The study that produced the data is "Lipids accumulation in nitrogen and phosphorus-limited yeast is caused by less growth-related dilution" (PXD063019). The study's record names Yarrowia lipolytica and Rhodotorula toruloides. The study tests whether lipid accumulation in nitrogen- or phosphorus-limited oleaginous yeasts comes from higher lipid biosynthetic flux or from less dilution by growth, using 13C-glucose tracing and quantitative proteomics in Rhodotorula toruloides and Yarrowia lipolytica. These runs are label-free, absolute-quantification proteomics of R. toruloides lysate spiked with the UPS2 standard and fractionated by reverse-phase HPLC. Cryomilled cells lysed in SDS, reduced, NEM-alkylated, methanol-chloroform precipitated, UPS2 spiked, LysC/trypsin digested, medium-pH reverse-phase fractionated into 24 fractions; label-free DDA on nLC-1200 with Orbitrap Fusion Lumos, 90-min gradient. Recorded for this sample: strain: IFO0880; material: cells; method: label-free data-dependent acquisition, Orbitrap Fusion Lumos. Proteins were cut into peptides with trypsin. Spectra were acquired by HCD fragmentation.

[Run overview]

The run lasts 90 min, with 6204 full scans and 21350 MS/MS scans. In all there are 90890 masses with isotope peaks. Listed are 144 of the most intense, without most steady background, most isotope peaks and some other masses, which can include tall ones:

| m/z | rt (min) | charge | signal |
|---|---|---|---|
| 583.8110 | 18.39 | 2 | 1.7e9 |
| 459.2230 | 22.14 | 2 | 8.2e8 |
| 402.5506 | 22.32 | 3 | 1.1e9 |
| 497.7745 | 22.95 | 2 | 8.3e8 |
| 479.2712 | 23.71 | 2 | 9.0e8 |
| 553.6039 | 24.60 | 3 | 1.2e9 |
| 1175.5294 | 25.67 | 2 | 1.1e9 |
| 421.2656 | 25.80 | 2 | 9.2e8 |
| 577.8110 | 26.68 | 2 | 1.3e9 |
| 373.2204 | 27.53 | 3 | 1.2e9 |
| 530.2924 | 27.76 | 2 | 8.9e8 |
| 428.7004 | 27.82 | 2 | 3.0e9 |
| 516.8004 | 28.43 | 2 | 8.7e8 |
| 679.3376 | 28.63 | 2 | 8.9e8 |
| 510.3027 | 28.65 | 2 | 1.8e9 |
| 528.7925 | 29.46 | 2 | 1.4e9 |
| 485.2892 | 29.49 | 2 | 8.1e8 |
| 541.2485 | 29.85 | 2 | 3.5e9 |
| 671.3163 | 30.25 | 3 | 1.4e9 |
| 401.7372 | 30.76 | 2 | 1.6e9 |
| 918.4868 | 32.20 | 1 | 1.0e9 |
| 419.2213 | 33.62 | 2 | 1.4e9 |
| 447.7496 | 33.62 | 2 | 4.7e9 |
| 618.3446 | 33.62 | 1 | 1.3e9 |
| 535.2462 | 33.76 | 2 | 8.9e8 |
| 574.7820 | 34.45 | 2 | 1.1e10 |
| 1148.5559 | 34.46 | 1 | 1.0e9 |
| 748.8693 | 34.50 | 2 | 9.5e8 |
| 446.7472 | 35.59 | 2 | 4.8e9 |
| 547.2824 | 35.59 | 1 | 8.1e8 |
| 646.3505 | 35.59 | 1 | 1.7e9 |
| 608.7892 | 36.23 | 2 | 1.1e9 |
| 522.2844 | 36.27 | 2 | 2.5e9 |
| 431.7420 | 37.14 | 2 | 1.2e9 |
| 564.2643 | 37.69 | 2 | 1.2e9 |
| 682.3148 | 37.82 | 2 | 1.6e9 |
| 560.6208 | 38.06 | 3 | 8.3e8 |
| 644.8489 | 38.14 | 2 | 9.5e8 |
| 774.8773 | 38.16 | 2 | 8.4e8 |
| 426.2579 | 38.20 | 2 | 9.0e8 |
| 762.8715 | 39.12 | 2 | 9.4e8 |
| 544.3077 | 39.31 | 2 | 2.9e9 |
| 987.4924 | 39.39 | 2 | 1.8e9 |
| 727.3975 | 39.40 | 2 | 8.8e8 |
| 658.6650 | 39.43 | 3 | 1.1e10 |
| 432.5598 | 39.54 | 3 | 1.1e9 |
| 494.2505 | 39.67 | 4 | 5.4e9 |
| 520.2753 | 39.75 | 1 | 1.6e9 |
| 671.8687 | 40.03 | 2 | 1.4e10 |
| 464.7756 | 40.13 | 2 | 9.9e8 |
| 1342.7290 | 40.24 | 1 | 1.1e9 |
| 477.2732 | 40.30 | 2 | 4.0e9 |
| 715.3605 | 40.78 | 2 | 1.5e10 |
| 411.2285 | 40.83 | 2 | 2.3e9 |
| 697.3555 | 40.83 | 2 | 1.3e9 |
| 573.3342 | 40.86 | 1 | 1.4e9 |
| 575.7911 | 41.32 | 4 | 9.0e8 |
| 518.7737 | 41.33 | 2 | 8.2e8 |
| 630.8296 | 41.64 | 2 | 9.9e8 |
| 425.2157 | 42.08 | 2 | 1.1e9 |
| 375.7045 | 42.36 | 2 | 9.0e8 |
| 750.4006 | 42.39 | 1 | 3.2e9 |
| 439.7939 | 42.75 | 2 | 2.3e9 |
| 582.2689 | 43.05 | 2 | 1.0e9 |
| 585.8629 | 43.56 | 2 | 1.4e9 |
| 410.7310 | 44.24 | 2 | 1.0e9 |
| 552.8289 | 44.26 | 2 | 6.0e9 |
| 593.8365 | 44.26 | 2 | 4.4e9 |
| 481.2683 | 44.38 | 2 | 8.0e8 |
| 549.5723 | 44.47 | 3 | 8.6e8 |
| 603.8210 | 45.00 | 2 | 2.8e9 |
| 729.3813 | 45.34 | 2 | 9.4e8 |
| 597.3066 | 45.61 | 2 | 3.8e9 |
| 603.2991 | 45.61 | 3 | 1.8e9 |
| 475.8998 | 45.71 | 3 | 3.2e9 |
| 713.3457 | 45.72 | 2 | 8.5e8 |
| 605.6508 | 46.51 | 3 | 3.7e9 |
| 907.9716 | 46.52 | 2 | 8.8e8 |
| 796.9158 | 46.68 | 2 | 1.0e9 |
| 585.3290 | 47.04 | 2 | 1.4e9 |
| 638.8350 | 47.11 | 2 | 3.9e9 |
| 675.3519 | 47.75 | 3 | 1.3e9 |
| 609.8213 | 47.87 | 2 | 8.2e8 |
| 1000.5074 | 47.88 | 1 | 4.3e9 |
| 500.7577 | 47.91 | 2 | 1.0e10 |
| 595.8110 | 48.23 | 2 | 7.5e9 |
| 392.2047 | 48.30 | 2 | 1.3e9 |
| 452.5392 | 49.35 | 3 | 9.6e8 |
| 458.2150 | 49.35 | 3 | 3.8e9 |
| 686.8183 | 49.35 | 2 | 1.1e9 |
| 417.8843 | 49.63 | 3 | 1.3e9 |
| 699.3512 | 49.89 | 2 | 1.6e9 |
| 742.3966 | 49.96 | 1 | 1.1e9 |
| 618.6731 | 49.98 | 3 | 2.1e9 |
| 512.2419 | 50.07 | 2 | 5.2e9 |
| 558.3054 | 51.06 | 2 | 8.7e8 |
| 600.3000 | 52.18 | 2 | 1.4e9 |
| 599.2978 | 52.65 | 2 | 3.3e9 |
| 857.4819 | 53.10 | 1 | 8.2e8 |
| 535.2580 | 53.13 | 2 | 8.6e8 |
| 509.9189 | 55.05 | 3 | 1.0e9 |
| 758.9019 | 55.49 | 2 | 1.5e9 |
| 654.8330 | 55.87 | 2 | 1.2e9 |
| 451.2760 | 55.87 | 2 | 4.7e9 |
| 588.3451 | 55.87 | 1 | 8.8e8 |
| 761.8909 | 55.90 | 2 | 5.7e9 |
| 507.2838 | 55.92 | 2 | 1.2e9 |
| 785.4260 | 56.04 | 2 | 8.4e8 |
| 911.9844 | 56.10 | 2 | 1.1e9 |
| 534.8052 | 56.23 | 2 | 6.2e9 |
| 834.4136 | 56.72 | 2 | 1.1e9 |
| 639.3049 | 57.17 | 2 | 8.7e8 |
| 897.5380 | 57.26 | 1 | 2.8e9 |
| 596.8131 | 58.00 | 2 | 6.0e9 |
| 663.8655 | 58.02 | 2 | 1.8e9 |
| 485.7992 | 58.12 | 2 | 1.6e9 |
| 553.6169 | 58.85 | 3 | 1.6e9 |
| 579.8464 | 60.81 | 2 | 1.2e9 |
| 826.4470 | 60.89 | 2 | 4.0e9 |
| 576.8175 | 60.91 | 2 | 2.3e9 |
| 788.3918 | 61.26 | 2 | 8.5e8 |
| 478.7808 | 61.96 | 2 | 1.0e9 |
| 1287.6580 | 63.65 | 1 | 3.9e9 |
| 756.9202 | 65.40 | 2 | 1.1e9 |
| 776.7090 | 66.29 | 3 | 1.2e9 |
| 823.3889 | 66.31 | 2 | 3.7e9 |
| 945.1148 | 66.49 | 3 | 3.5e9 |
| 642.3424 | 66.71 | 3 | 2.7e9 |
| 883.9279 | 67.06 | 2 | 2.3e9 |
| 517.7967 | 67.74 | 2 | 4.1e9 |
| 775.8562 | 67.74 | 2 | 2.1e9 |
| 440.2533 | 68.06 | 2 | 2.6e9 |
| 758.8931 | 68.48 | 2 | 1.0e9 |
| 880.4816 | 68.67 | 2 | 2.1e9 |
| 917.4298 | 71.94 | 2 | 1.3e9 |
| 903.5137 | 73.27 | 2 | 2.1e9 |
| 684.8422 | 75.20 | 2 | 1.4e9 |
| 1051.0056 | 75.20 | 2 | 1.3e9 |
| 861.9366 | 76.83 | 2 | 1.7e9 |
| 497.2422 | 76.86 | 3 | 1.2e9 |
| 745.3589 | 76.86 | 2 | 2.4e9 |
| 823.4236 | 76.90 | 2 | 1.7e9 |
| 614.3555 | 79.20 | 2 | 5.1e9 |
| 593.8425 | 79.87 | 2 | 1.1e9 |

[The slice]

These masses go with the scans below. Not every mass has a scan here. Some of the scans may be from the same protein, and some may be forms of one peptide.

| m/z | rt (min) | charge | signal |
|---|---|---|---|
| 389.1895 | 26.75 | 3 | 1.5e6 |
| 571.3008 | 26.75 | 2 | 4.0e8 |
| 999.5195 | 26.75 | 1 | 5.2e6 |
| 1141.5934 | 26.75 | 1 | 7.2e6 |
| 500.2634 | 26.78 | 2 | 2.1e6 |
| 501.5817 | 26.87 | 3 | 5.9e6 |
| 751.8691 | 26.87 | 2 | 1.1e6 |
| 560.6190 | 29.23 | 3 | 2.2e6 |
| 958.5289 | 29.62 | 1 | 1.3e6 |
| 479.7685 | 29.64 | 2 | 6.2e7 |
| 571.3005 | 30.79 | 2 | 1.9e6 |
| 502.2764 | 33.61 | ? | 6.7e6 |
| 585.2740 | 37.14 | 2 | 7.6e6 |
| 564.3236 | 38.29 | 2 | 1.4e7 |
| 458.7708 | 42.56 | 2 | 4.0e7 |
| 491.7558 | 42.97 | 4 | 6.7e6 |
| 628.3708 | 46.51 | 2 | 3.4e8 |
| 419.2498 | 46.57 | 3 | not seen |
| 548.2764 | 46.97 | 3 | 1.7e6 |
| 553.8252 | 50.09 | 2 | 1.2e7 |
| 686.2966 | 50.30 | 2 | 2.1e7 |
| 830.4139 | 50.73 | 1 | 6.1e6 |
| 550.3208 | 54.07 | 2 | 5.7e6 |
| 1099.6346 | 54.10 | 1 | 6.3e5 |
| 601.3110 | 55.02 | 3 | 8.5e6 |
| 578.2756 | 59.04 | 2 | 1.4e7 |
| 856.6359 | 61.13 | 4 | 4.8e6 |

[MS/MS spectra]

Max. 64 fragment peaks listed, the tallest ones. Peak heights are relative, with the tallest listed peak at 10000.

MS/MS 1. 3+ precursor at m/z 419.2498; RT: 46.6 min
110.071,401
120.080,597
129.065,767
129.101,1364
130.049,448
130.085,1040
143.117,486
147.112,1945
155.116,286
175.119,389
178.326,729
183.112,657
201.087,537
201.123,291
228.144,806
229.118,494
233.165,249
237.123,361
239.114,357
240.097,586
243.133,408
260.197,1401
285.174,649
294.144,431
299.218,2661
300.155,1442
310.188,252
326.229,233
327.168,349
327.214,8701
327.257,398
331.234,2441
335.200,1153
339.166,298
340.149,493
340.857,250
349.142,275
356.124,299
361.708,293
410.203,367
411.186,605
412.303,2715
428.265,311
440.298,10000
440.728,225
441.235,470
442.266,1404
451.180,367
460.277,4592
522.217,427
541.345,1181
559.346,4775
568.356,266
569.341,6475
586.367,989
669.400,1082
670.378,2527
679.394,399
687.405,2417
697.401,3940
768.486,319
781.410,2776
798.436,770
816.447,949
Proposed peptide: RAVLEQVEALK (secure, 99%)
Labelled peaks: {"129.101": "y1-H2O", "130.085": "y1-NH3", "147.112": "y1", "201.087": "int(EA)", "201.123": "int(VE-CO)", "228.144": "b2", "229.118": "int(VE)", "243.133": "int(LE)", "260.197": "y2", "285.174": "b5++", "299.218": "a3", "300.155": "int(VEA)", "310.188": "b3-NH3", "327.214": "b3", "331.234": "y3", "335.200": "y6-H2O++", "412.303": "a4", "440.298": "b4", "442.266": "y4-H2O", "460.277": "y4", "541.345": "a5", "559.346": "y5", "569.341": "b5", "669.400": "y6-H2O", "670.378": "y6-NH3", "679.394": "b6-H2O", "687.405": "y6", "697.401": "b6", "798.436": "y7-H2O", "816.447": "y7"}

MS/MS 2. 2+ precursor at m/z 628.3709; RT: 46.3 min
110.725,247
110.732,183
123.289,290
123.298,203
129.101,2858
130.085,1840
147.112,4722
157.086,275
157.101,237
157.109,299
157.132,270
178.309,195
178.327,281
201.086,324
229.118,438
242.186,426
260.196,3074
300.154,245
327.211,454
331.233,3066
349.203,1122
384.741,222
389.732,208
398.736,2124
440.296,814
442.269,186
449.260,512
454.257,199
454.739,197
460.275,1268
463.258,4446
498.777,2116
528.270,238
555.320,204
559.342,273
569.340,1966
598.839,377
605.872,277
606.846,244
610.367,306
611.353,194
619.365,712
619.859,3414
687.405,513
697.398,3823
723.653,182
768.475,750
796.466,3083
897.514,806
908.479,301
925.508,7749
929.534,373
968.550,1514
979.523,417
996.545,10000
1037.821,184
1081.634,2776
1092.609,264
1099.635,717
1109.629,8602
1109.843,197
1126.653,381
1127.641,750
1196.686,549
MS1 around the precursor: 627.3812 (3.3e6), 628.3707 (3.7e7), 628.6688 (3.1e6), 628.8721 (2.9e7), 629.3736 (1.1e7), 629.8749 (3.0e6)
The same neutral mass as scan 1, in a different charge state and at about the same time. Recurring here: that scan's b5, b6, y1, y2, y3, y4, y5 and y6.
Proposed peptide: RAVLEQVEALK (secure, 99%)
Labelled peaks: {"129.101": "y1-H2O", "130.085": "y1-NH3", "147.112": "y1", "201.086": "int(EA)", "229.118": "int(VE)", "242.186": "y2-H2O", "260.196": "y2", "300.154": "int(VEA)", "327.211": "b3", "331.233": "y3", "349.203": "b6++", "389.732": "b7-H2O++", "398.736": "b7++", "440.296": "b4", "442.269": "y4-H2O", "454.257": "b8-H2O++", "460.275": "y4", "463.258": "b8++", "498.777": "b9++", "555.320": "b10++", "559.342": "y5", "569.340": "b5", "619.365": "parent-H2O++", "619.859": "parent-NH3++", "687.405": "y6", "697.398": "b6", "768.475": "a7", "796.466": "b7", "897.514": "a8", "908.479": "b8-NH3", "925.508": "b8", "929.534": "y8", "968.550": "a9", "979.523": "b9-NH3", "996.545": "b9", "1081.634": "a10", "1092.609": "b10-NH3", "1099.635": "y10", "1109.629": "b10"}

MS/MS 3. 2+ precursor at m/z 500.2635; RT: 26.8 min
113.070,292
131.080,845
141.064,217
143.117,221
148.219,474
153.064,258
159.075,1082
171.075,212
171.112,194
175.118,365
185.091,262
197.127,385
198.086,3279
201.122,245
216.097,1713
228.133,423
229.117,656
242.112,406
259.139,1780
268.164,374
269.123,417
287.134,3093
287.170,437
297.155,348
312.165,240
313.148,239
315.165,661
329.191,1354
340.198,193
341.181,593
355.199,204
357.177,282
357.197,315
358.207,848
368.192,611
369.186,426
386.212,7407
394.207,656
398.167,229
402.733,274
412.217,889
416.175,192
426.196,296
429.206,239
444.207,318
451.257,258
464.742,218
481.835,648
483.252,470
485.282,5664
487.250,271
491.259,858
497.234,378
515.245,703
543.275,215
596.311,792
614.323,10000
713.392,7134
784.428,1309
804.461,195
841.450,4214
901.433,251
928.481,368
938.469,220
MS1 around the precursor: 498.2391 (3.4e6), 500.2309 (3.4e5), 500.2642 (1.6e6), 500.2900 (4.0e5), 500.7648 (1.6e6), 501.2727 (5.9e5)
Proposed peptide: ASGAVEVGPGR (secure, 99%)
Labelled peaks: {"131.080": "a2", "141.064": "b2-H2O", "143.117": "int(AV-CO)", "159.075": "b2", "171.112": "int(AV)", "175.118": "y1", "198.086": "b3-H2O", "201.122": "int(VE-CO)", "216.097": "b3", "228.133": "int(GAV)", "229.117": "int(VE)", "259.139": "a4", "269.123": "b4-H2O", "287.134": "b4", "312.165": "y3-NH3", "315.165": "int(SGAV)", "329.191": "y3", "357.177": "int(GAVE)", "357.197": "y7++", "368.192": "b5-H2O", "369.186": "y4-NH3", "386.212": "y4", "412.217": "y9-H2O++", "464.742": "y10++", "485.282": "y5", "487.250": "a6", "491.259": "parent-H2O++", "497.234": "b6-H2O", "515.245": "b6", "713.392": "y7", "784.428": "y8", "841.450": "y9", "928.481": "y10"}

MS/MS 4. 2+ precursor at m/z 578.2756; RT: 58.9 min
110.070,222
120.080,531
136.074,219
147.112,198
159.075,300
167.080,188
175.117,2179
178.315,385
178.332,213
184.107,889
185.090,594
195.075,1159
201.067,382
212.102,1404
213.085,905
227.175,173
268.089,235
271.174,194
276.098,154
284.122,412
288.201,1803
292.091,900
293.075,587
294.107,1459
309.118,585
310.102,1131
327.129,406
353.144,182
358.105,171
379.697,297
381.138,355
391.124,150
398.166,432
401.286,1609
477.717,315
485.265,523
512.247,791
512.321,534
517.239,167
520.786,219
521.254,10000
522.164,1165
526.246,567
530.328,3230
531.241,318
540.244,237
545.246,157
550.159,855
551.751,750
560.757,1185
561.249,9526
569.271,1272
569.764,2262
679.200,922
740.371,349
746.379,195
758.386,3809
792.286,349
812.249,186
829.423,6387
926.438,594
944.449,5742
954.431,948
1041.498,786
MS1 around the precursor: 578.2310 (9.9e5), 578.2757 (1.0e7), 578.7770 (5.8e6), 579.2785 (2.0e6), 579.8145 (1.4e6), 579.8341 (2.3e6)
Proposed peptide: NPDAC[Nethylmaleimide]ELLR (secure, 99%)
Labelled peaks: {"175.117": "y1", "184.107": "a2", "185.090": "int(PD-CO)", "195.075": "b2-NH3", "212.102": "b2", "213.085": "int(PD)", "227.175": "int(LL)", "271.174": "y2-NH3", "284.122": "int(PDA)", "288.201": "y2", "309.118": "b3-H2O", "310.102": "b3-NH3", "327.129": "b3", "358.105": "int(C[Nethylmaleimide]E)", "379.697": "y5++", "381.138": "b4-NH3", "398.166": "b4", "401.286": "y3", "512.247": "y8-H2O++", "512.321": "y4-H2O", "521.254": "y8++", "530.328": "y4", "569.271": "parent-H2O++", "569.764": "parent-NH3++", "740.371": "y5-H2O", "758.386": "y5", "829.423": "y6", "926.438": "y7-H2O", "944.449": "y7", "1041.498": "y8"}

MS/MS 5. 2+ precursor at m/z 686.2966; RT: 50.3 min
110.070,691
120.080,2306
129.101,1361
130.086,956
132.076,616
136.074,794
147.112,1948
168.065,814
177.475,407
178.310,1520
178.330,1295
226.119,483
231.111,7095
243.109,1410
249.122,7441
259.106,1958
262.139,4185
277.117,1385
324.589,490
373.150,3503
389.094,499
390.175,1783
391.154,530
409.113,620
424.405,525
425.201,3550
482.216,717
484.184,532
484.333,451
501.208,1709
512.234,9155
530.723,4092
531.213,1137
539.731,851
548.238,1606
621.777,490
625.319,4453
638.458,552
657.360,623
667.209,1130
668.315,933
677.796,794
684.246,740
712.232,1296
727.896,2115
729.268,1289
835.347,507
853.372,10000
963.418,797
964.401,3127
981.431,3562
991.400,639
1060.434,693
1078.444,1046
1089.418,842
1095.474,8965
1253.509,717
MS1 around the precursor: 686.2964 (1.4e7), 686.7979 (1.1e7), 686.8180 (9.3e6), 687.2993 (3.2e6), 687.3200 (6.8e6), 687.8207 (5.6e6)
Proposed peptide: EFNQC[Nethylmaleimide]LSYDK (secure, 99%)
Labelled peaks: {"120.080": "imm(F)", "129.101": "y1-H2O", "130.086": "y1-NH3", "136.074": "imm(Y)", "147.112": "y1", "243.109": "int(NQ)", "249.122": "a2", "259.106": "b2-H2O", "262.139": "y2", "277.117": "b2", "373.150": "b3-H2O", "390.175": "int(FNQ)", "391.154": "b3", "425.201": "y3", "482.216": "y7-H2O++", "501.208": "b4-H2O", "512.234": "y4", "539.731": "y8-NH3++", "548.238": "y8++", "621.777": "y9++", "625.319": "y5", "729.268": "b5-H2O", "853.372": "y6", "963.418": "y7-H2O", "964.401": "y7-NH3", "981.431": "y7", "1078.444": "y8-NH3", "1095.474": "y8"}

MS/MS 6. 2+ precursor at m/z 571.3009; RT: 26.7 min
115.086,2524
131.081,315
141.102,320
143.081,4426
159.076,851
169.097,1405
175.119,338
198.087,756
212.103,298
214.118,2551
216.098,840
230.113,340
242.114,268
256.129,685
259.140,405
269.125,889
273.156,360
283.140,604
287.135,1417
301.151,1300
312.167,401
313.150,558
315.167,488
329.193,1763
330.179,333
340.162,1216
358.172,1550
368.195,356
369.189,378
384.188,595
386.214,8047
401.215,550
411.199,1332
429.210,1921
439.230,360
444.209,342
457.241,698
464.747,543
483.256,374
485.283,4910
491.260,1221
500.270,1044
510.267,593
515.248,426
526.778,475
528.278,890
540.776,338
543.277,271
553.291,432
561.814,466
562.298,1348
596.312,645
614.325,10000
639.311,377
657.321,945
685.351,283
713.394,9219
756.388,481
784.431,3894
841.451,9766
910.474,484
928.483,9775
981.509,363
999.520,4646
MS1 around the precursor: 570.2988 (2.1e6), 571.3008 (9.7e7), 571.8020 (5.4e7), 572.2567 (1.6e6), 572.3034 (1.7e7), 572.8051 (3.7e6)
Relative to scan 3, this peptide measures about 142.07 Da heavier. The two peak together, so the shorter may have broken off the longer in the ion source. Recurring here: that scan's y3, y4, y5, y7, y8, y9, y10 and y10++. Shifted by that mass: that scan's b2 to 301.151 (b4 here), b3 to 358.172 (b5 here), b4 to 429.210 (b6 here), b6 to 657.321 (b8 here).
Proposed peptide: AAASGAVEVGPGR (secure, 99%)
Labelled peaks: {"115.086": "a2", "131.081": "int(AS-CO)", "143.081": "b2", "159.076": "int(AS)", "175.119": "y1", "198.087": "int(ASG-H2O)", "212.103": "int(GPG)", "214.118": "b3", "216.098": "int(ASG)", "230.113": "int(AAS)", "273.156": "a4", "283.140": "b4-H2O", "287.135": "int(AASG)", "301.151": "b4", "312.167": "y3-NH3", "315.167": "int(SGAV)", "329.193": "y3", "330.179": "a5", "340.162": "b5-H2O", "358.172": "b5", "369.189": "y4-NH3", "386.214": "y4", "401.215": "a6", "411.199": "b6-H2O", "429.210": "b6", "464.747": "y10++", "485.283": "y5", "491.260": "y11-H2O++", "510.267": "b7-H2O", "526.778": "y12-H2O++", "528.278": "b7", "562.298": "parent-H2O++", "596.312": "y6-H2O", "614.325": "y6", "639.311": "b8-H2O", "657.321": "b8", "713.394": "y7", "756.388": "b9", "784.431": "y8", "841.451": "y9", "928.483": "y10", "981.509": "y11-H2O", "999.520": "y11"}

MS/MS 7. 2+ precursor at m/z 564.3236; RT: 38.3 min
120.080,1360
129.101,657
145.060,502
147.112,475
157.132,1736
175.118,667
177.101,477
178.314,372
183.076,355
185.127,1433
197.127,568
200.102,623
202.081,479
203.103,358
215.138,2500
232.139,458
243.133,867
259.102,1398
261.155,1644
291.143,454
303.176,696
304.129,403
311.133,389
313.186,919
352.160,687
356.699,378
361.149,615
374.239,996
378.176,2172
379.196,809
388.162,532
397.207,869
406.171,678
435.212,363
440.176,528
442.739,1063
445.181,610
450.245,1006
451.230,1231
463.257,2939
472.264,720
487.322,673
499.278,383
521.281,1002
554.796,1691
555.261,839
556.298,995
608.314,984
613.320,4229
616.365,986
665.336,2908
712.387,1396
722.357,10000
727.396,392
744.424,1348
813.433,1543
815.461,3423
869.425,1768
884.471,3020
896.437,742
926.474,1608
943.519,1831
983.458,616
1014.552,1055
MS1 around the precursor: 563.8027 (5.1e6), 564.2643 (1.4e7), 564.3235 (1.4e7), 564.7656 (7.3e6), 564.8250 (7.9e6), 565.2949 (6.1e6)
Proposed peptide: LAQAQELINK (secure, 99%)
Labelled peaks: {"129.101": "y1-H2O", "147.112": "y1", "157.132": "a2", "185.127": "b2", "261.155": "y2", "313.186": "b3", "374.239": "y3", "463.257": "y8-H2O++", "472.264": "y8++", "487.322": "y4", "616.365": "y5", "727.396": "y6-NH3", "744.424": "y6", "815.461": "y7", "943.519": "y8", "1014.552": "y9"}

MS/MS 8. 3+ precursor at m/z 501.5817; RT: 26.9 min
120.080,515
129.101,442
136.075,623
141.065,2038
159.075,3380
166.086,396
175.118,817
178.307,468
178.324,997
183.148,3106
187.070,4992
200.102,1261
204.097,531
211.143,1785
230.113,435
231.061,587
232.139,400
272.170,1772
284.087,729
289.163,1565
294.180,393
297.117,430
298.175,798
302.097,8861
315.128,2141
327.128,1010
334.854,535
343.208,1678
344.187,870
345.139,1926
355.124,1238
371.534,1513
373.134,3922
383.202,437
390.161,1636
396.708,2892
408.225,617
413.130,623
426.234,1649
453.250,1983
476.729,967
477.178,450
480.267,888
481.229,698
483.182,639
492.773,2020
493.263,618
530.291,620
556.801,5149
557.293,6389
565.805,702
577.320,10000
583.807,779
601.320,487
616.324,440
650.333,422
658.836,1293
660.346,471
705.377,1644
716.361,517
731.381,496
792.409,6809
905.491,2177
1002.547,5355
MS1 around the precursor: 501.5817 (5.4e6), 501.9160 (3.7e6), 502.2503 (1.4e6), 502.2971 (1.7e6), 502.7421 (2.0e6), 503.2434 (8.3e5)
Proposed peptide: ADDAQPLSQPHAPR (secure, 99%)
Labelled peaks: {"159.075": "a2", "175.118": "y1", "183.148": "int(PL-CO)", "187.070": "b2", "200.102": "int(AQ)", "211.143": "int(PL)", "231.061": "int(DD)", "272.170": "y2", "284.087": "b3-H2O", "289.163": "y5++", "298.175": "int(PLS)", "302.097": "b3", "315.128": "int(DAQ)", "343.208": "y3", "345.139": "a4", "355.124": "b4-H2O", "373.134": "b4", "396.708": "y7++", "426.234": "int(QPLS)", "453.250": "y8++", "480.267": "y4", "483.182": "b5-H2O", "492.773": "y9-H2O++", "493.263": "y9-NH3++", "556.801": "y10-H2O++", "557.293": "y10-NH3++", "565.805": "y10++", "577.320": "y5", "601.320": "y11++", "658.836": "y12++", "660.346": "int(PLSQPH)", "705.377": "y6", "792.409": "y7", "905.491": "y8", "1002.547": "y9"}

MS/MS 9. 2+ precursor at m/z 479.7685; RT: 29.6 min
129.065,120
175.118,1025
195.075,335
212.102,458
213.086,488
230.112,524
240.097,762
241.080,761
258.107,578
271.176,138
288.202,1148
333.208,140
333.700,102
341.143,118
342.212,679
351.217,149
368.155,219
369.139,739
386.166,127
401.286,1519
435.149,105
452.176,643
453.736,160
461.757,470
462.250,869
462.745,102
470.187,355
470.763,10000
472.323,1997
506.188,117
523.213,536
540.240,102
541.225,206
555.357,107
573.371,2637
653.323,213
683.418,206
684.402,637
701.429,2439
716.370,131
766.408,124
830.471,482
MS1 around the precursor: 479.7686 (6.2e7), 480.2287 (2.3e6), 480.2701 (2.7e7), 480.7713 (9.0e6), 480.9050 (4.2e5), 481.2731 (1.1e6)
Proposed peptide: QEQTALIR (secure, 99%)
Labelled peaks: {"175.118": "y1", "230.112": "a2", "240.097": "b2-H2O", "241.080": "b2-NH3", "258.107": "b2", "271.176": "y2-NH3", "288.202": "y2", "342.212": "y6-H2O++", "351.217": "y6++", "368.155": "b3-H2O", "369.139": "b3-NH3", "386.166": "b3", "401.286": "y3", "470.187": "b4-NH3", "470.763": "parent-H2O++", "472.323": "y4", "540.240": "b5-H2O", "541.225": "b5-NH3", "555.357": "y5-H2O", "573.371": "y5", "653.323": "b6-H2O", "683.418": "y6-H2O", "684.402": "y6-NH3", "701.429": "y6", "766.408": "b7-H2O", "830.471": "y7"}

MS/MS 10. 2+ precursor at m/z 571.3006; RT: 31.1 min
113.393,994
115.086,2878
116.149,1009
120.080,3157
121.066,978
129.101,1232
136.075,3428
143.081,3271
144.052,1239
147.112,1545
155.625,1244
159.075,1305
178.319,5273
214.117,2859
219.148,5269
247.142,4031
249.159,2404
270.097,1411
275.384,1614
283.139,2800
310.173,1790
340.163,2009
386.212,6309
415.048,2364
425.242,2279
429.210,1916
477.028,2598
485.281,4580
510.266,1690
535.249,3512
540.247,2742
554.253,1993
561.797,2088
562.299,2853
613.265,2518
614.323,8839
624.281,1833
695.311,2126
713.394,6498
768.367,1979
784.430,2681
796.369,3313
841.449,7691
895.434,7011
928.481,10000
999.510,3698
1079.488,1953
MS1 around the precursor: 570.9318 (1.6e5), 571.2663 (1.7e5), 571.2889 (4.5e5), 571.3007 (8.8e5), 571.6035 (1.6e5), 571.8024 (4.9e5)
The same precursor as scan 6, but 4 min later. Recurring here: that scan's y4, y5, y6, y7, y8, y9, y10 and y11.
Proposed peptide: AAASGAVEVGPGR (secure, 99%)
Labelled peaks: {"115.086": "a2", "143.081": "b2", "159.075": "int(AS)", "214.117": "b3", "283.139": "b4-H2O", "340.163": "b5-H2O", "386.212": "y4", "429.210": "b6", "485.281": "y5", "510.266": "b7-H2O", "562.299": "parent-H2O++", "614.323": "y6", "713.394": "y7", "784.430": "y8", "841.449": "y9", "928.481": "y10", "999.510": "y11"}

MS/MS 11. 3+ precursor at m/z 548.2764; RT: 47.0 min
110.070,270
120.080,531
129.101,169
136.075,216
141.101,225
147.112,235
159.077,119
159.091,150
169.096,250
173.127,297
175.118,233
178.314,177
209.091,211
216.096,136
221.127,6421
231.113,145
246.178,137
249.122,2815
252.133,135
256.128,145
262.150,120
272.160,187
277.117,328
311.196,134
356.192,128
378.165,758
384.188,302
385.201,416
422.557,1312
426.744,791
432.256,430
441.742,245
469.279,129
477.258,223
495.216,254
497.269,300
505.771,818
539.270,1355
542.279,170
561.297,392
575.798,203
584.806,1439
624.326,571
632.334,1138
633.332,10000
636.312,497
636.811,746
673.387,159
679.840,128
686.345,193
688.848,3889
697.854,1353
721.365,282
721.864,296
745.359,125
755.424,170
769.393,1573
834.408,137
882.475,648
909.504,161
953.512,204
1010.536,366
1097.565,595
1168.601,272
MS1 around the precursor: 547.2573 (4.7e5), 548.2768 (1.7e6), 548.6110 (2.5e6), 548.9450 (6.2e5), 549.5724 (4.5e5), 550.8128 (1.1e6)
Proposed peptide: TFEPASGALHAEGLSR (secure, 99%)
Labelled peaks: {"110.070": "imm(H)", "120.080": "imm(F)", "141.101": "int(PA-CO)", "159.077": "int(AS)", "169.096": "int(PA)", "175.118": "y1", "216.096": "int(ASG)", "221.127": "a2", "231.113": "b2-H2O", "249.122": "b2", "256.128": "int(PAS)", "262.150": "y2", "277.117": "int(FE)", "378.165": "b3", "384.188": "int(PASGA)", "385.201": "y7++", "422.557": "y13+++", "432.256": "y4", "441.742": "y8++", "477.258": "y9++", "497.269": "int(PASGAL)", "505.771": "y10++", "561.297": "y5", "575.798": "y12-H2O++", "584.806": "y12++", "624.326": "y13-H2O++", "632.334": "y6", "633.332": "y13++", "688.848": "y14-H2O++", "697.854": "y14++", "769.393": "y7", "882.475": "y8", "953.512": "y9", "1010.536": "y10", "1097.565": "y11", "1168.601": "y12"}

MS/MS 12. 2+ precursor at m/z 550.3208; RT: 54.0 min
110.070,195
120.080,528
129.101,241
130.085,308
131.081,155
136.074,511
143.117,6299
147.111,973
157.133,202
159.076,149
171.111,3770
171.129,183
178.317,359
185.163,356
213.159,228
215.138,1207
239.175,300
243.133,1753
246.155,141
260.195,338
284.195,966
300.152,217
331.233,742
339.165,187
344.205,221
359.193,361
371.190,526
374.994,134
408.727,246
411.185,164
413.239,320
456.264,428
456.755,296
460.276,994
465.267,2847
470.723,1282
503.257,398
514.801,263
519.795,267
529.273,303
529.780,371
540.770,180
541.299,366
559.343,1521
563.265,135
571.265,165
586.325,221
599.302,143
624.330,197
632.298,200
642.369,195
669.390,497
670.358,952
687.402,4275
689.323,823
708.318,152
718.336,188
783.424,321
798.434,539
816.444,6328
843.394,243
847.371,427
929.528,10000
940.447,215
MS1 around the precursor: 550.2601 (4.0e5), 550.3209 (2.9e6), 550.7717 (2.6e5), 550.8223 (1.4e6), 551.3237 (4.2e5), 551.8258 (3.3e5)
Against scan 2, the neutral mass is about 156.10 Da lighter. The peaks in common include that scan's y1, y2, y3, y4, y5, y6 and y8. Shifted by that mass: that scan's b3 to 171.111 (b2 here), b4 to 284.195 (b3 here), b5 to 413.239 (b4 here), b6 to 541.299 (b5 here).
Proposed peptide: AVLEQVEALK (secure, 99%)
Labelled peaks: {"129.101": "y1-H2O", "130.085": "y1-NH3", "143.117": "a2", "147.111": "y1", "171.111": "b2", "185.163": "int(VL-CO)", "213.159": "int(VL)", "215.138": "int(LE-CO)", "243.133": "int(LE)", "260.195": "y2", "284.195": "b3", "300.152": "int(VEA)", "331.233": "y3", "344.205": "y6++", "371.190": "int(LEQ)", "408.727": "y7++", "413.239": "b4", "456.264": "y8-H2O++", "456.755": "y8-NH3++", "460.276": "y4", "465.267": "y8++", "514.801": "y9++", "541.299": "b5", "559.343": "y5", "669.390": "y6-H2O", "687.402": "y6", "798.434": "y7-H2O", "816.444": "y7", "929.528": "y8"}

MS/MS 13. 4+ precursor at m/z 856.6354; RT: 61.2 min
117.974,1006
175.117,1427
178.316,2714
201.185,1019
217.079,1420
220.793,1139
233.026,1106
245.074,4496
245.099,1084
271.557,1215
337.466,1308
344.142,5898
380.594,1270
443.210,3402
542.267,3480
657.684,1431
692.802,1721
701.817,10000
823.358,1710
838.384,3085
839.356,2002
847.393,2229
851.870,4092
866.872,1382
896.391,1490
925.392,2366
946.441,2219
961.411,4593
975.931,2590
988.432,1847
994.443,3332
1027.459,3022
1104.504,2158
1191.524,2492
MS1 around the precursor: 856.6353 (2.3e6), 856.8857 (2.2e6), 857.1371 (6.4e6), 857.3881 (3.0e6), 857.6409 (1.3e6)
Proposed peptide: DEVVVIGN[Deamidated]HHDAWTFGAGDPNSGTSSMHETVR (favoured, 75%)
Labelled peaks: {"175.117": "y1", "217.079": "a2", "245.074": "b2", "344.142": "b3", "443.210": "b4", "542.267": "b10-H2O++", "692.802": "y13-H2O++", "701.817": "y13++", "823.358": "y16++", "851.870": "y17++", "925.392": "y18++", "946.441": "y8", "961.411": "y27+++", "975.931": "y19++", "994.443": "y28+++", "1027.459": "y29+++", "1104.504": "y10", "1191.524": "y11"}

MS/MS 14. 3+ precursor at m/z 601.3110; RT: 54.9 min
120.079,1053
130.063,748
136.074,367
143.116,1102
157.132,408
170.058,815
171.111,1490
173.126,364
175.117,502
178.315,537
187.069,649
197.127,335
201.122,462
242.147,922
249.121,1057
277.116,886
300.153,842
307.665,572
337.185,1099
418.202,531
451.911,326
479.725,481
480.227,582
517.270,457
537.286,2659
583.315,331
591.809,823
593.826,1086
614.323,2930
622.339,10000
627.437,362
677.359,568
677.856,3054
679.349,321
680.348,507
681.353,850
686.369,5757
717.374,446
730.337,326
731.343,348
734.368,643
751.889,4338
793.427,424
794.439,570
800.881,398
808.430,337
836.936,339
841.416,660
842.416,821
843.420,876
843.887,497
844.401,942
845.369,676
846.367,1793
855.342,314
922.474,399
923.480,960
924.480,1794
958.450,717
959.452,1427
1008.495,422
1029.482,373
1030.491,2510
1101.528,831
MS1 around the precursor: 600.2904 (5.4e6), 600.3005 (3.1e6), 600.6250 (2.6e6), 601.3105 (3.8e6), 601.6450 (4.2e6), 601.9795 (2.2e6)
Proposed peptide: EGLMQGLGATEEVGVRR (secure, 99%)
Labelled peaks: {"143.116": "int(GL-CO)", "171.111": "int(GL)", "175.117": "y1", "187.069": "b2", "242.147": "int(LGA)", "300.153": "b3", "537.286": "y10++", "593.826": "y11++", "622.339": "y12++", "677.359": "y13-H2O++", "677.856": "y13-NH3++", "686.369": "y13++", "751.889": "y14++", "808.430": "y15++", "836.936": "y16++", "958.450": "b10"}

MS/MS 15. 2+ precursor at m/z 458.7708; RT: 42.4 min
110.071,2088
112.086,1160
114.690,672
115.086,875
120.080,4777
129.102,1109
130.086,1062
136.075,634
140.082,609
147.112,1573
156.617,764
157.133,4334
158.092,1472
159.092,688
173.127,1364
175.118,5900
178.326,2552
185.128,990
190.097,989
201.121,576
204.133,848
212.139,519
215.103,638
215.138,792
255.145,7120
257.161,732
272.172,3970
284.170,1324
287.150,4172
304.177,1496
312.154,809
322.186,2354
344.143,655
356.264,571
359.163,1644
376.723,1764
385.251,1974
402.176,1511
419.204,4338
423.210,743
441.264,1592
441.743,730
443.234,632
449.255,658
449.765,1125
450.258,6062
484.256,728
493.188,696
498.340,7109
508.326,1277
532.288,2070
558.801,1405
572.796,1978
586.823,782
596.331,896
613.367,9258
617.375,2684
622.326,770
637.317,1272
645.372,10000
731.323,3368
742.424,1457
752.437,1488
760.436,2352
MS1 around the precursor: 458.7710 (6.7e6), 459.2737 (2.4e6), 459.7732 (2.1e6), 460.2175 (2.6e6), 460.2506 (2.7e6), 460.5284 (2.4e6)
Proposed peptide: FRDLLPR (secure, 98%)
Labelled peaks: {"112.086": "imm(R-NH3)", "120.080": "imm(F)", "158.092": "y1-NH3", "175.118": "y1", "255.145": "y2-NH3", "272.172": "y2", "287.150": "b2-NH3", "304.177": "b2", "376.723": "y6-NH3++", "402.176": "b3-NH3", "419.204": "b3", "449.765": "parent-H2O++", "450.258": "parent-NH3++", "498.340": "y4", "532.288": "b4", "613.367": "y5", "617.375": "a5", "645.372": "b5", "742.424": "b6", "752.437": "y6-NH3"}

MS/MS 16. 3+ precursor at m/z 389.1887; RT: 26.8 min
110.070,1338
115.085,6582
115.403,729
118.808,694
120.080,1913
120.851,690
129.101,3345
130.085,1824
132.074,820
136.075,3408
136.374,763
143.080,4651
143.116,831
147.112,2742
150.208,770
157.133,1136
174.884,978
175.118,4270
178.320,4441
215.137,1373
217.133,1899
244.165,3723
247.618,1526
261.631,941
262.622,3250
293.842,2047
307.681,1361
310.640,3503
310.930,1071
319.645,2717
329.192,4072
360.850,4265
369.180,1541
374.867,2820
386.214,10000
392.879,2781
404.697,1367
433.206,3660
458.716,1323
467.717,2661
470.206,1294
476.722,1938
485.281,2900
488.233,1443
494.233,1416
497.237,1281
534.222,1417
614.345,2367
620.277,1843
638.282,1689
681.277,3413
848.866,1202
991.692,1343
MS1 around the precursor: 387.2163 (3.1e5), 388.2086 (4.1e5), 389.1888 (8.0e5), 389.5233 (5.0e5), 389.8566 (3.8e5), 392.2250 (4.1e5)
Relative to scan 6, this peptide measures about 23.96 Da heavier. Recurring here: that scan's b2, y1, y3, y4 and y5. Shifted by that mass, divided by the ion's charge: that scan's b8 to 681.277, y6 to 638.282, y10++ to 476.722.
Proposed peptide: AAASGAVEVGPGR and an aluminium ion in place of three protons (+23.958 Da), position not fixed by the fragments (probable, 90%)
Labelled peaks: {"115.085": "a2", "143.080": "b2", "175.118": "y1", "310.640": "y6-H2O++", "319.645": "y6++", "329.192": "y3", "369.180": "y7++", "386.214": "y4", "404.697": "y8++", "433.206": "y9++", "467.717": "y10-H2O++", "476.722": "y10++", "485.281": "y5", "620.277": "y6-H2O", "638.282": "y6", "681.277": "b8"}

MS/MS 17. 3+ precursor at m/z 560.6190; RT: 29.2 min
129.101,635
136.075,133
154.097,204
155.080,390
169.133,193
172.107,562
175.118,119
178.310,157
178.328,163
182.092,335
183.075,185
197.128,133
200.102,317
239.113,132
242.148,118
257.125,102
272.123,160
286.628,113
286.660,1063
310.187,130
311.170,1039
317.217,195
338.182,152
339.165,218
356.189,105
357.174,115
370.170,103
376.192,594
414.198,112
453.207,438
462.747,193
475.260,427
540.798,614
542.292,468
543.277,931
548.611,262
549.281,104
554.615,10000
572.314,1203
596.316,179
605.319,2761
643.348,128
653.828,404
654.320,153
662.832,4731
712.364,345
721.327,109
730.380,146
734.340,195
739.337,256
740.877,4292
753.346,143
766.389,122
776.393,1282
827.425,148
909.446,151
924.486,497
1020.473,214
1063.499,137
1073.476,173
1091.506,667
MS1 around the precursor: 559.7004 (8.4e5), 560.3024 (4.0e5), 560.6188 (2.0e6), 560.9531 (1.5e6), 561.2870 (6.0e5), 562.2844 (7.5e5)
Proposed peptide: QAGVDERPPSAPVGGSR (secure, 99%)
Labelled peaks: {"169.133": "int(PV-CO)", "172.107": "a2", "175.118": "y1", "182.092": "b2-H2O", "183.075": "b2-NH3", "197.128": "int(PV)", "200.102": "b2", "239.113": "b3-H2O", "257.125": "b3", "272.123": "int(GVD)", "286.660": "y6++", "311.170": "int(PVGG)", "338.182": "b4-H2O", "339.165": "b4-NH3", "356.189": "b4", "370.170": "b7-NH3++", "376.192": "y4", "453.207": "b5-H2O", "462.747": "y10++", "475.260": "y5", "540.798": "y11++", "554.615": "parent-H2O+++", "572.314": "y6", "596.316": "y12-H2O++", "605.319": "y12++", "643.348": "y7", "653.828": "y13-H2O++", "654.320": "y13-NH3++", "662.832": "y13++", "712.364": "y14++", "730.380": "y8", "739.337": "b7-NH3", "740.877": "y15++", "776.393": "y16++", "924.486": "y10", "1020.473": "b10-NH3", "1091.506": "b11-NH3"}

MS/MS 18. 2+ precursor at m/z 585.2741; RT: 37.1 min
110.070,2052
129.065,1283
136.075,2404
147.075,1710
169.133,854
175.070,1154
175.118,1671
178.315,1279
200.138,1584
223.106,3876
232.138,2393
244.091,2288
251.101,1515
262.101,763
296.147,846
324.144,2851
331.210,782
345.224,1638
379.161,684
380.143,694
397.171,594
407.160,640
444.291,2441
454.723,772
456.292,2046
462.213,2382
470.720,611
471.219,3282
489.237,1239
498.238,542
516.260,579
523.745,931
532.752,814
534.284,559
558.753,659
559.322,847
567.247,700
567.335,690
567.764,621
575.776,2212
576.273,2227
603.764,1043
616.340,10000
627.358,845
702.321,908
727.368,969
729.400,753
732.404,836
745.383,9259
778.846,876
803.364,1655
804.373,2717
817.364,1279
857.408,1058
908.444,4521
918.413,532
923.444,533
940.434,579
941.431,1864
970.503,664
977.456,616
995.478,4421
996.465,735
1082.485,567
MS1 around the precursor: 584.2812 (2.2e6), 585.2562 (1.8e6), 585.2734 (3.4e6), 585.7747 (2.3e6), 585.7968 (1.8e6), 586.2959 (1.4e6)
Proposed peptide: SSSYEGDVLGR (secure, 99%)
Labelled peaks: {"136.075": "imm(Y)", "147.075": "a2", "175.070": "b2", "175.118": "y1", "223.106": "int(SY-CO)", "232.138": "y2", "244.091": "b3-H2O", "251.101": "int(SY)", "262.101": "b3", "345.224": "y3", "380.143": "int(SYE)", "407.160": "b4-H2O", "444.291": "y4", "454.723": "y8++", "489.237": "y9-H2O++", "498.238": "y9++", "532.752": "y10-H2O++", "559.322": "y5", "576.273": "parent-H2O++", "616.340": "y6", "727.368": "y7-H2O", "745.383": "y7", "908.444": "y8", "977.456": "y9-H2O", "995.478": "y9"}

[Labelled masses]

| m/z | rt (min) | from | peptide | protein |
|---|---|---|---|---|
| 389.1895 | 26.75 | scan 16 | AAASGAVEVGPGR with an aluminium ion in place of three protons (+23.958 Da); the site is not settled | Cytoplasmic protein (A0A2T0A457) |
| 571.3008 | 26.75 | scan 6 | AAASGAVEVGPGR | Cytoplasmic protein (A0A2T0A457) |
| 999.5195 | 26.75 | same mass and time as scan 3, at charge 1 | ASGAVEVGPGR | Cytoplasmic protein (A0A2T0A457) |
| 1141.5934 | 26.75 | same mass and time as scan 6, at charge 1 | AAASGAVEVGPGR | Cytoplasmic protein (A0A2T0A457) |
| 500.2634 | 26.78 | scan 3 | ASGAVEVGPGR | Cytoplasmic protein (A0A2T0A457) |
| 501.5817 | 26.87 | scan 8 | ADDAQPLSQPHAPR | Ras GEF (A0A0K3CNZ0) |
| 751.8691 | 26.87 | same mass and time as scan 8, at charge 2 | ADDAQPLSQPHAPR | Ras GEF (A0A0K3CNZ0) |
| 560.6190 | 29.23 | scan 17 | QAGVDERPPSAPVGGSR | Organic solute transporter Ostalpha-domain containing protein (A0A2T0A1T7) |
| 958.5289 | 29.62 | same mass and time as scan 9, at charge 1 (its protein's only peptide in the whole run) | QEQTALIR | 25S rRNA adenine-N(1) methyltransferase (A0A0K3C9M4) (rests on one peptide) |
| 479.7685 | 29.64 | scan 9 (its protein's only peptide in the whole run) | QEQTALIR | 25S rRNA adenine-N(1) methyltransferase (A0A0K3C9M4) (rests on one peptide) |
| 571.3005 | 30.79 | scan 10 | AAASGAVEVGPGR | Cytoplasmic protein (A0A2T0A457) |
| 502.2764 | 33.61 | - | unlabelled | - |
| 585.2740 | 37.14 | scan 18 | SSSYEGDVLGR | Ras GEF (A0A0K3CNZ0) |
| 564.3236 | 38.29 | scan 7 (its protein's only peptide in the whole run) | LAQAQELINK | Mitochondrial import inner membrane translocase subunit TIM13 (A0A0K3CTN8) (rests on one peptide) |
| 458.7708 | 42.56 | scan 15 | FRDLLPR | argininosuccinate lyase (A0A511K9S5) |
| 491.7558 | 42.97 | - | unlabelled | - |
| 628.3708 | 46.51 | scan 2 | RAVLEQVEALK | argininosuccinate lyase (A0A511K9S5) |
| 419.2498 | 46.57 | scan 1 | RAVLEQVEALK | argininosuccinate lyase (A0A511K9S5) |
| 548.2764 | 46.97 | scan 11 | TFEPASGALHAEGLSR | Organic solute transporter Ostalpha-domain containing protein (A0A2T0A1T7) |
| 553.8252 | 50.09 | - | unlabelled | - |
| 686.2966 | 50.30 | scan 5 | EFNQC[Nethylmaleimide]LSYDK | argininosuccinate lyase (A0A511K9S5) |
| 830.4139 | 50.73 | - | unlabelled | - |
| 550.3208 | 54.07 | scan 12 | AVLEQVEALK | argininosuccinate lyase (A0A511K9S5) |
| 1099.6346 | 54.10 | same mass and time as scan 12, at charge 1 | AVLEQVEALK | argininosuccinate lyase (A0A511K9S5) |
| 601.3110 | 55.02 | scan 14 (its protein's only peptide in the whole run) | EGLMQGLGATEEVGVRR | MED4 (rests on one peptide) |
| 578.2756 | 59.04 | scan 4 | NPDAC[Nethylmaleimide]ELLR | argininosuccinate lyase (A0A511K9S5) |
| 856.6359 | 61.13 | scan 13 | DEVVVIGN[Deamidated]HHDAWTFGAGDPNSGTSSMHETVR (uncertain) | Glutamate carboxypeptidase II (A0A2S9ZXE8), if the peptide is right |

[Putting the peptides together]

- Scans 1, 2, 4, 5, 12 and 15: 5 peptides of argininosuccinate lyase (Rt10032_c02g1096, A0A511K9S5). These scans cover residues 24-33, 191-197, 293-301 and 450-460 of its 468 residues.
- Scans 3, 6, 10 and 16: 2 peptides of Cytoplasmic protein (AAT19DRAFT_16726, A0A2T0A457). These scans cover residues 158-170 of its 1057 residues.
- Scans 8 and 18: 2 peptides of Ras GEF (FGENESH: predicted gene_13.98, A0A0K3CNZ0). These scans cover residues 279-289 and 443-456 of its 1655 residues.
- Scans 11 and 17: 2 peptides of Organic solute transporter Ostalpha-domain containing protein (AAT19DRAFT_9316, A0A2T0A1T7). These scans cover residues 350-365 and 788-804 of its 816 residues.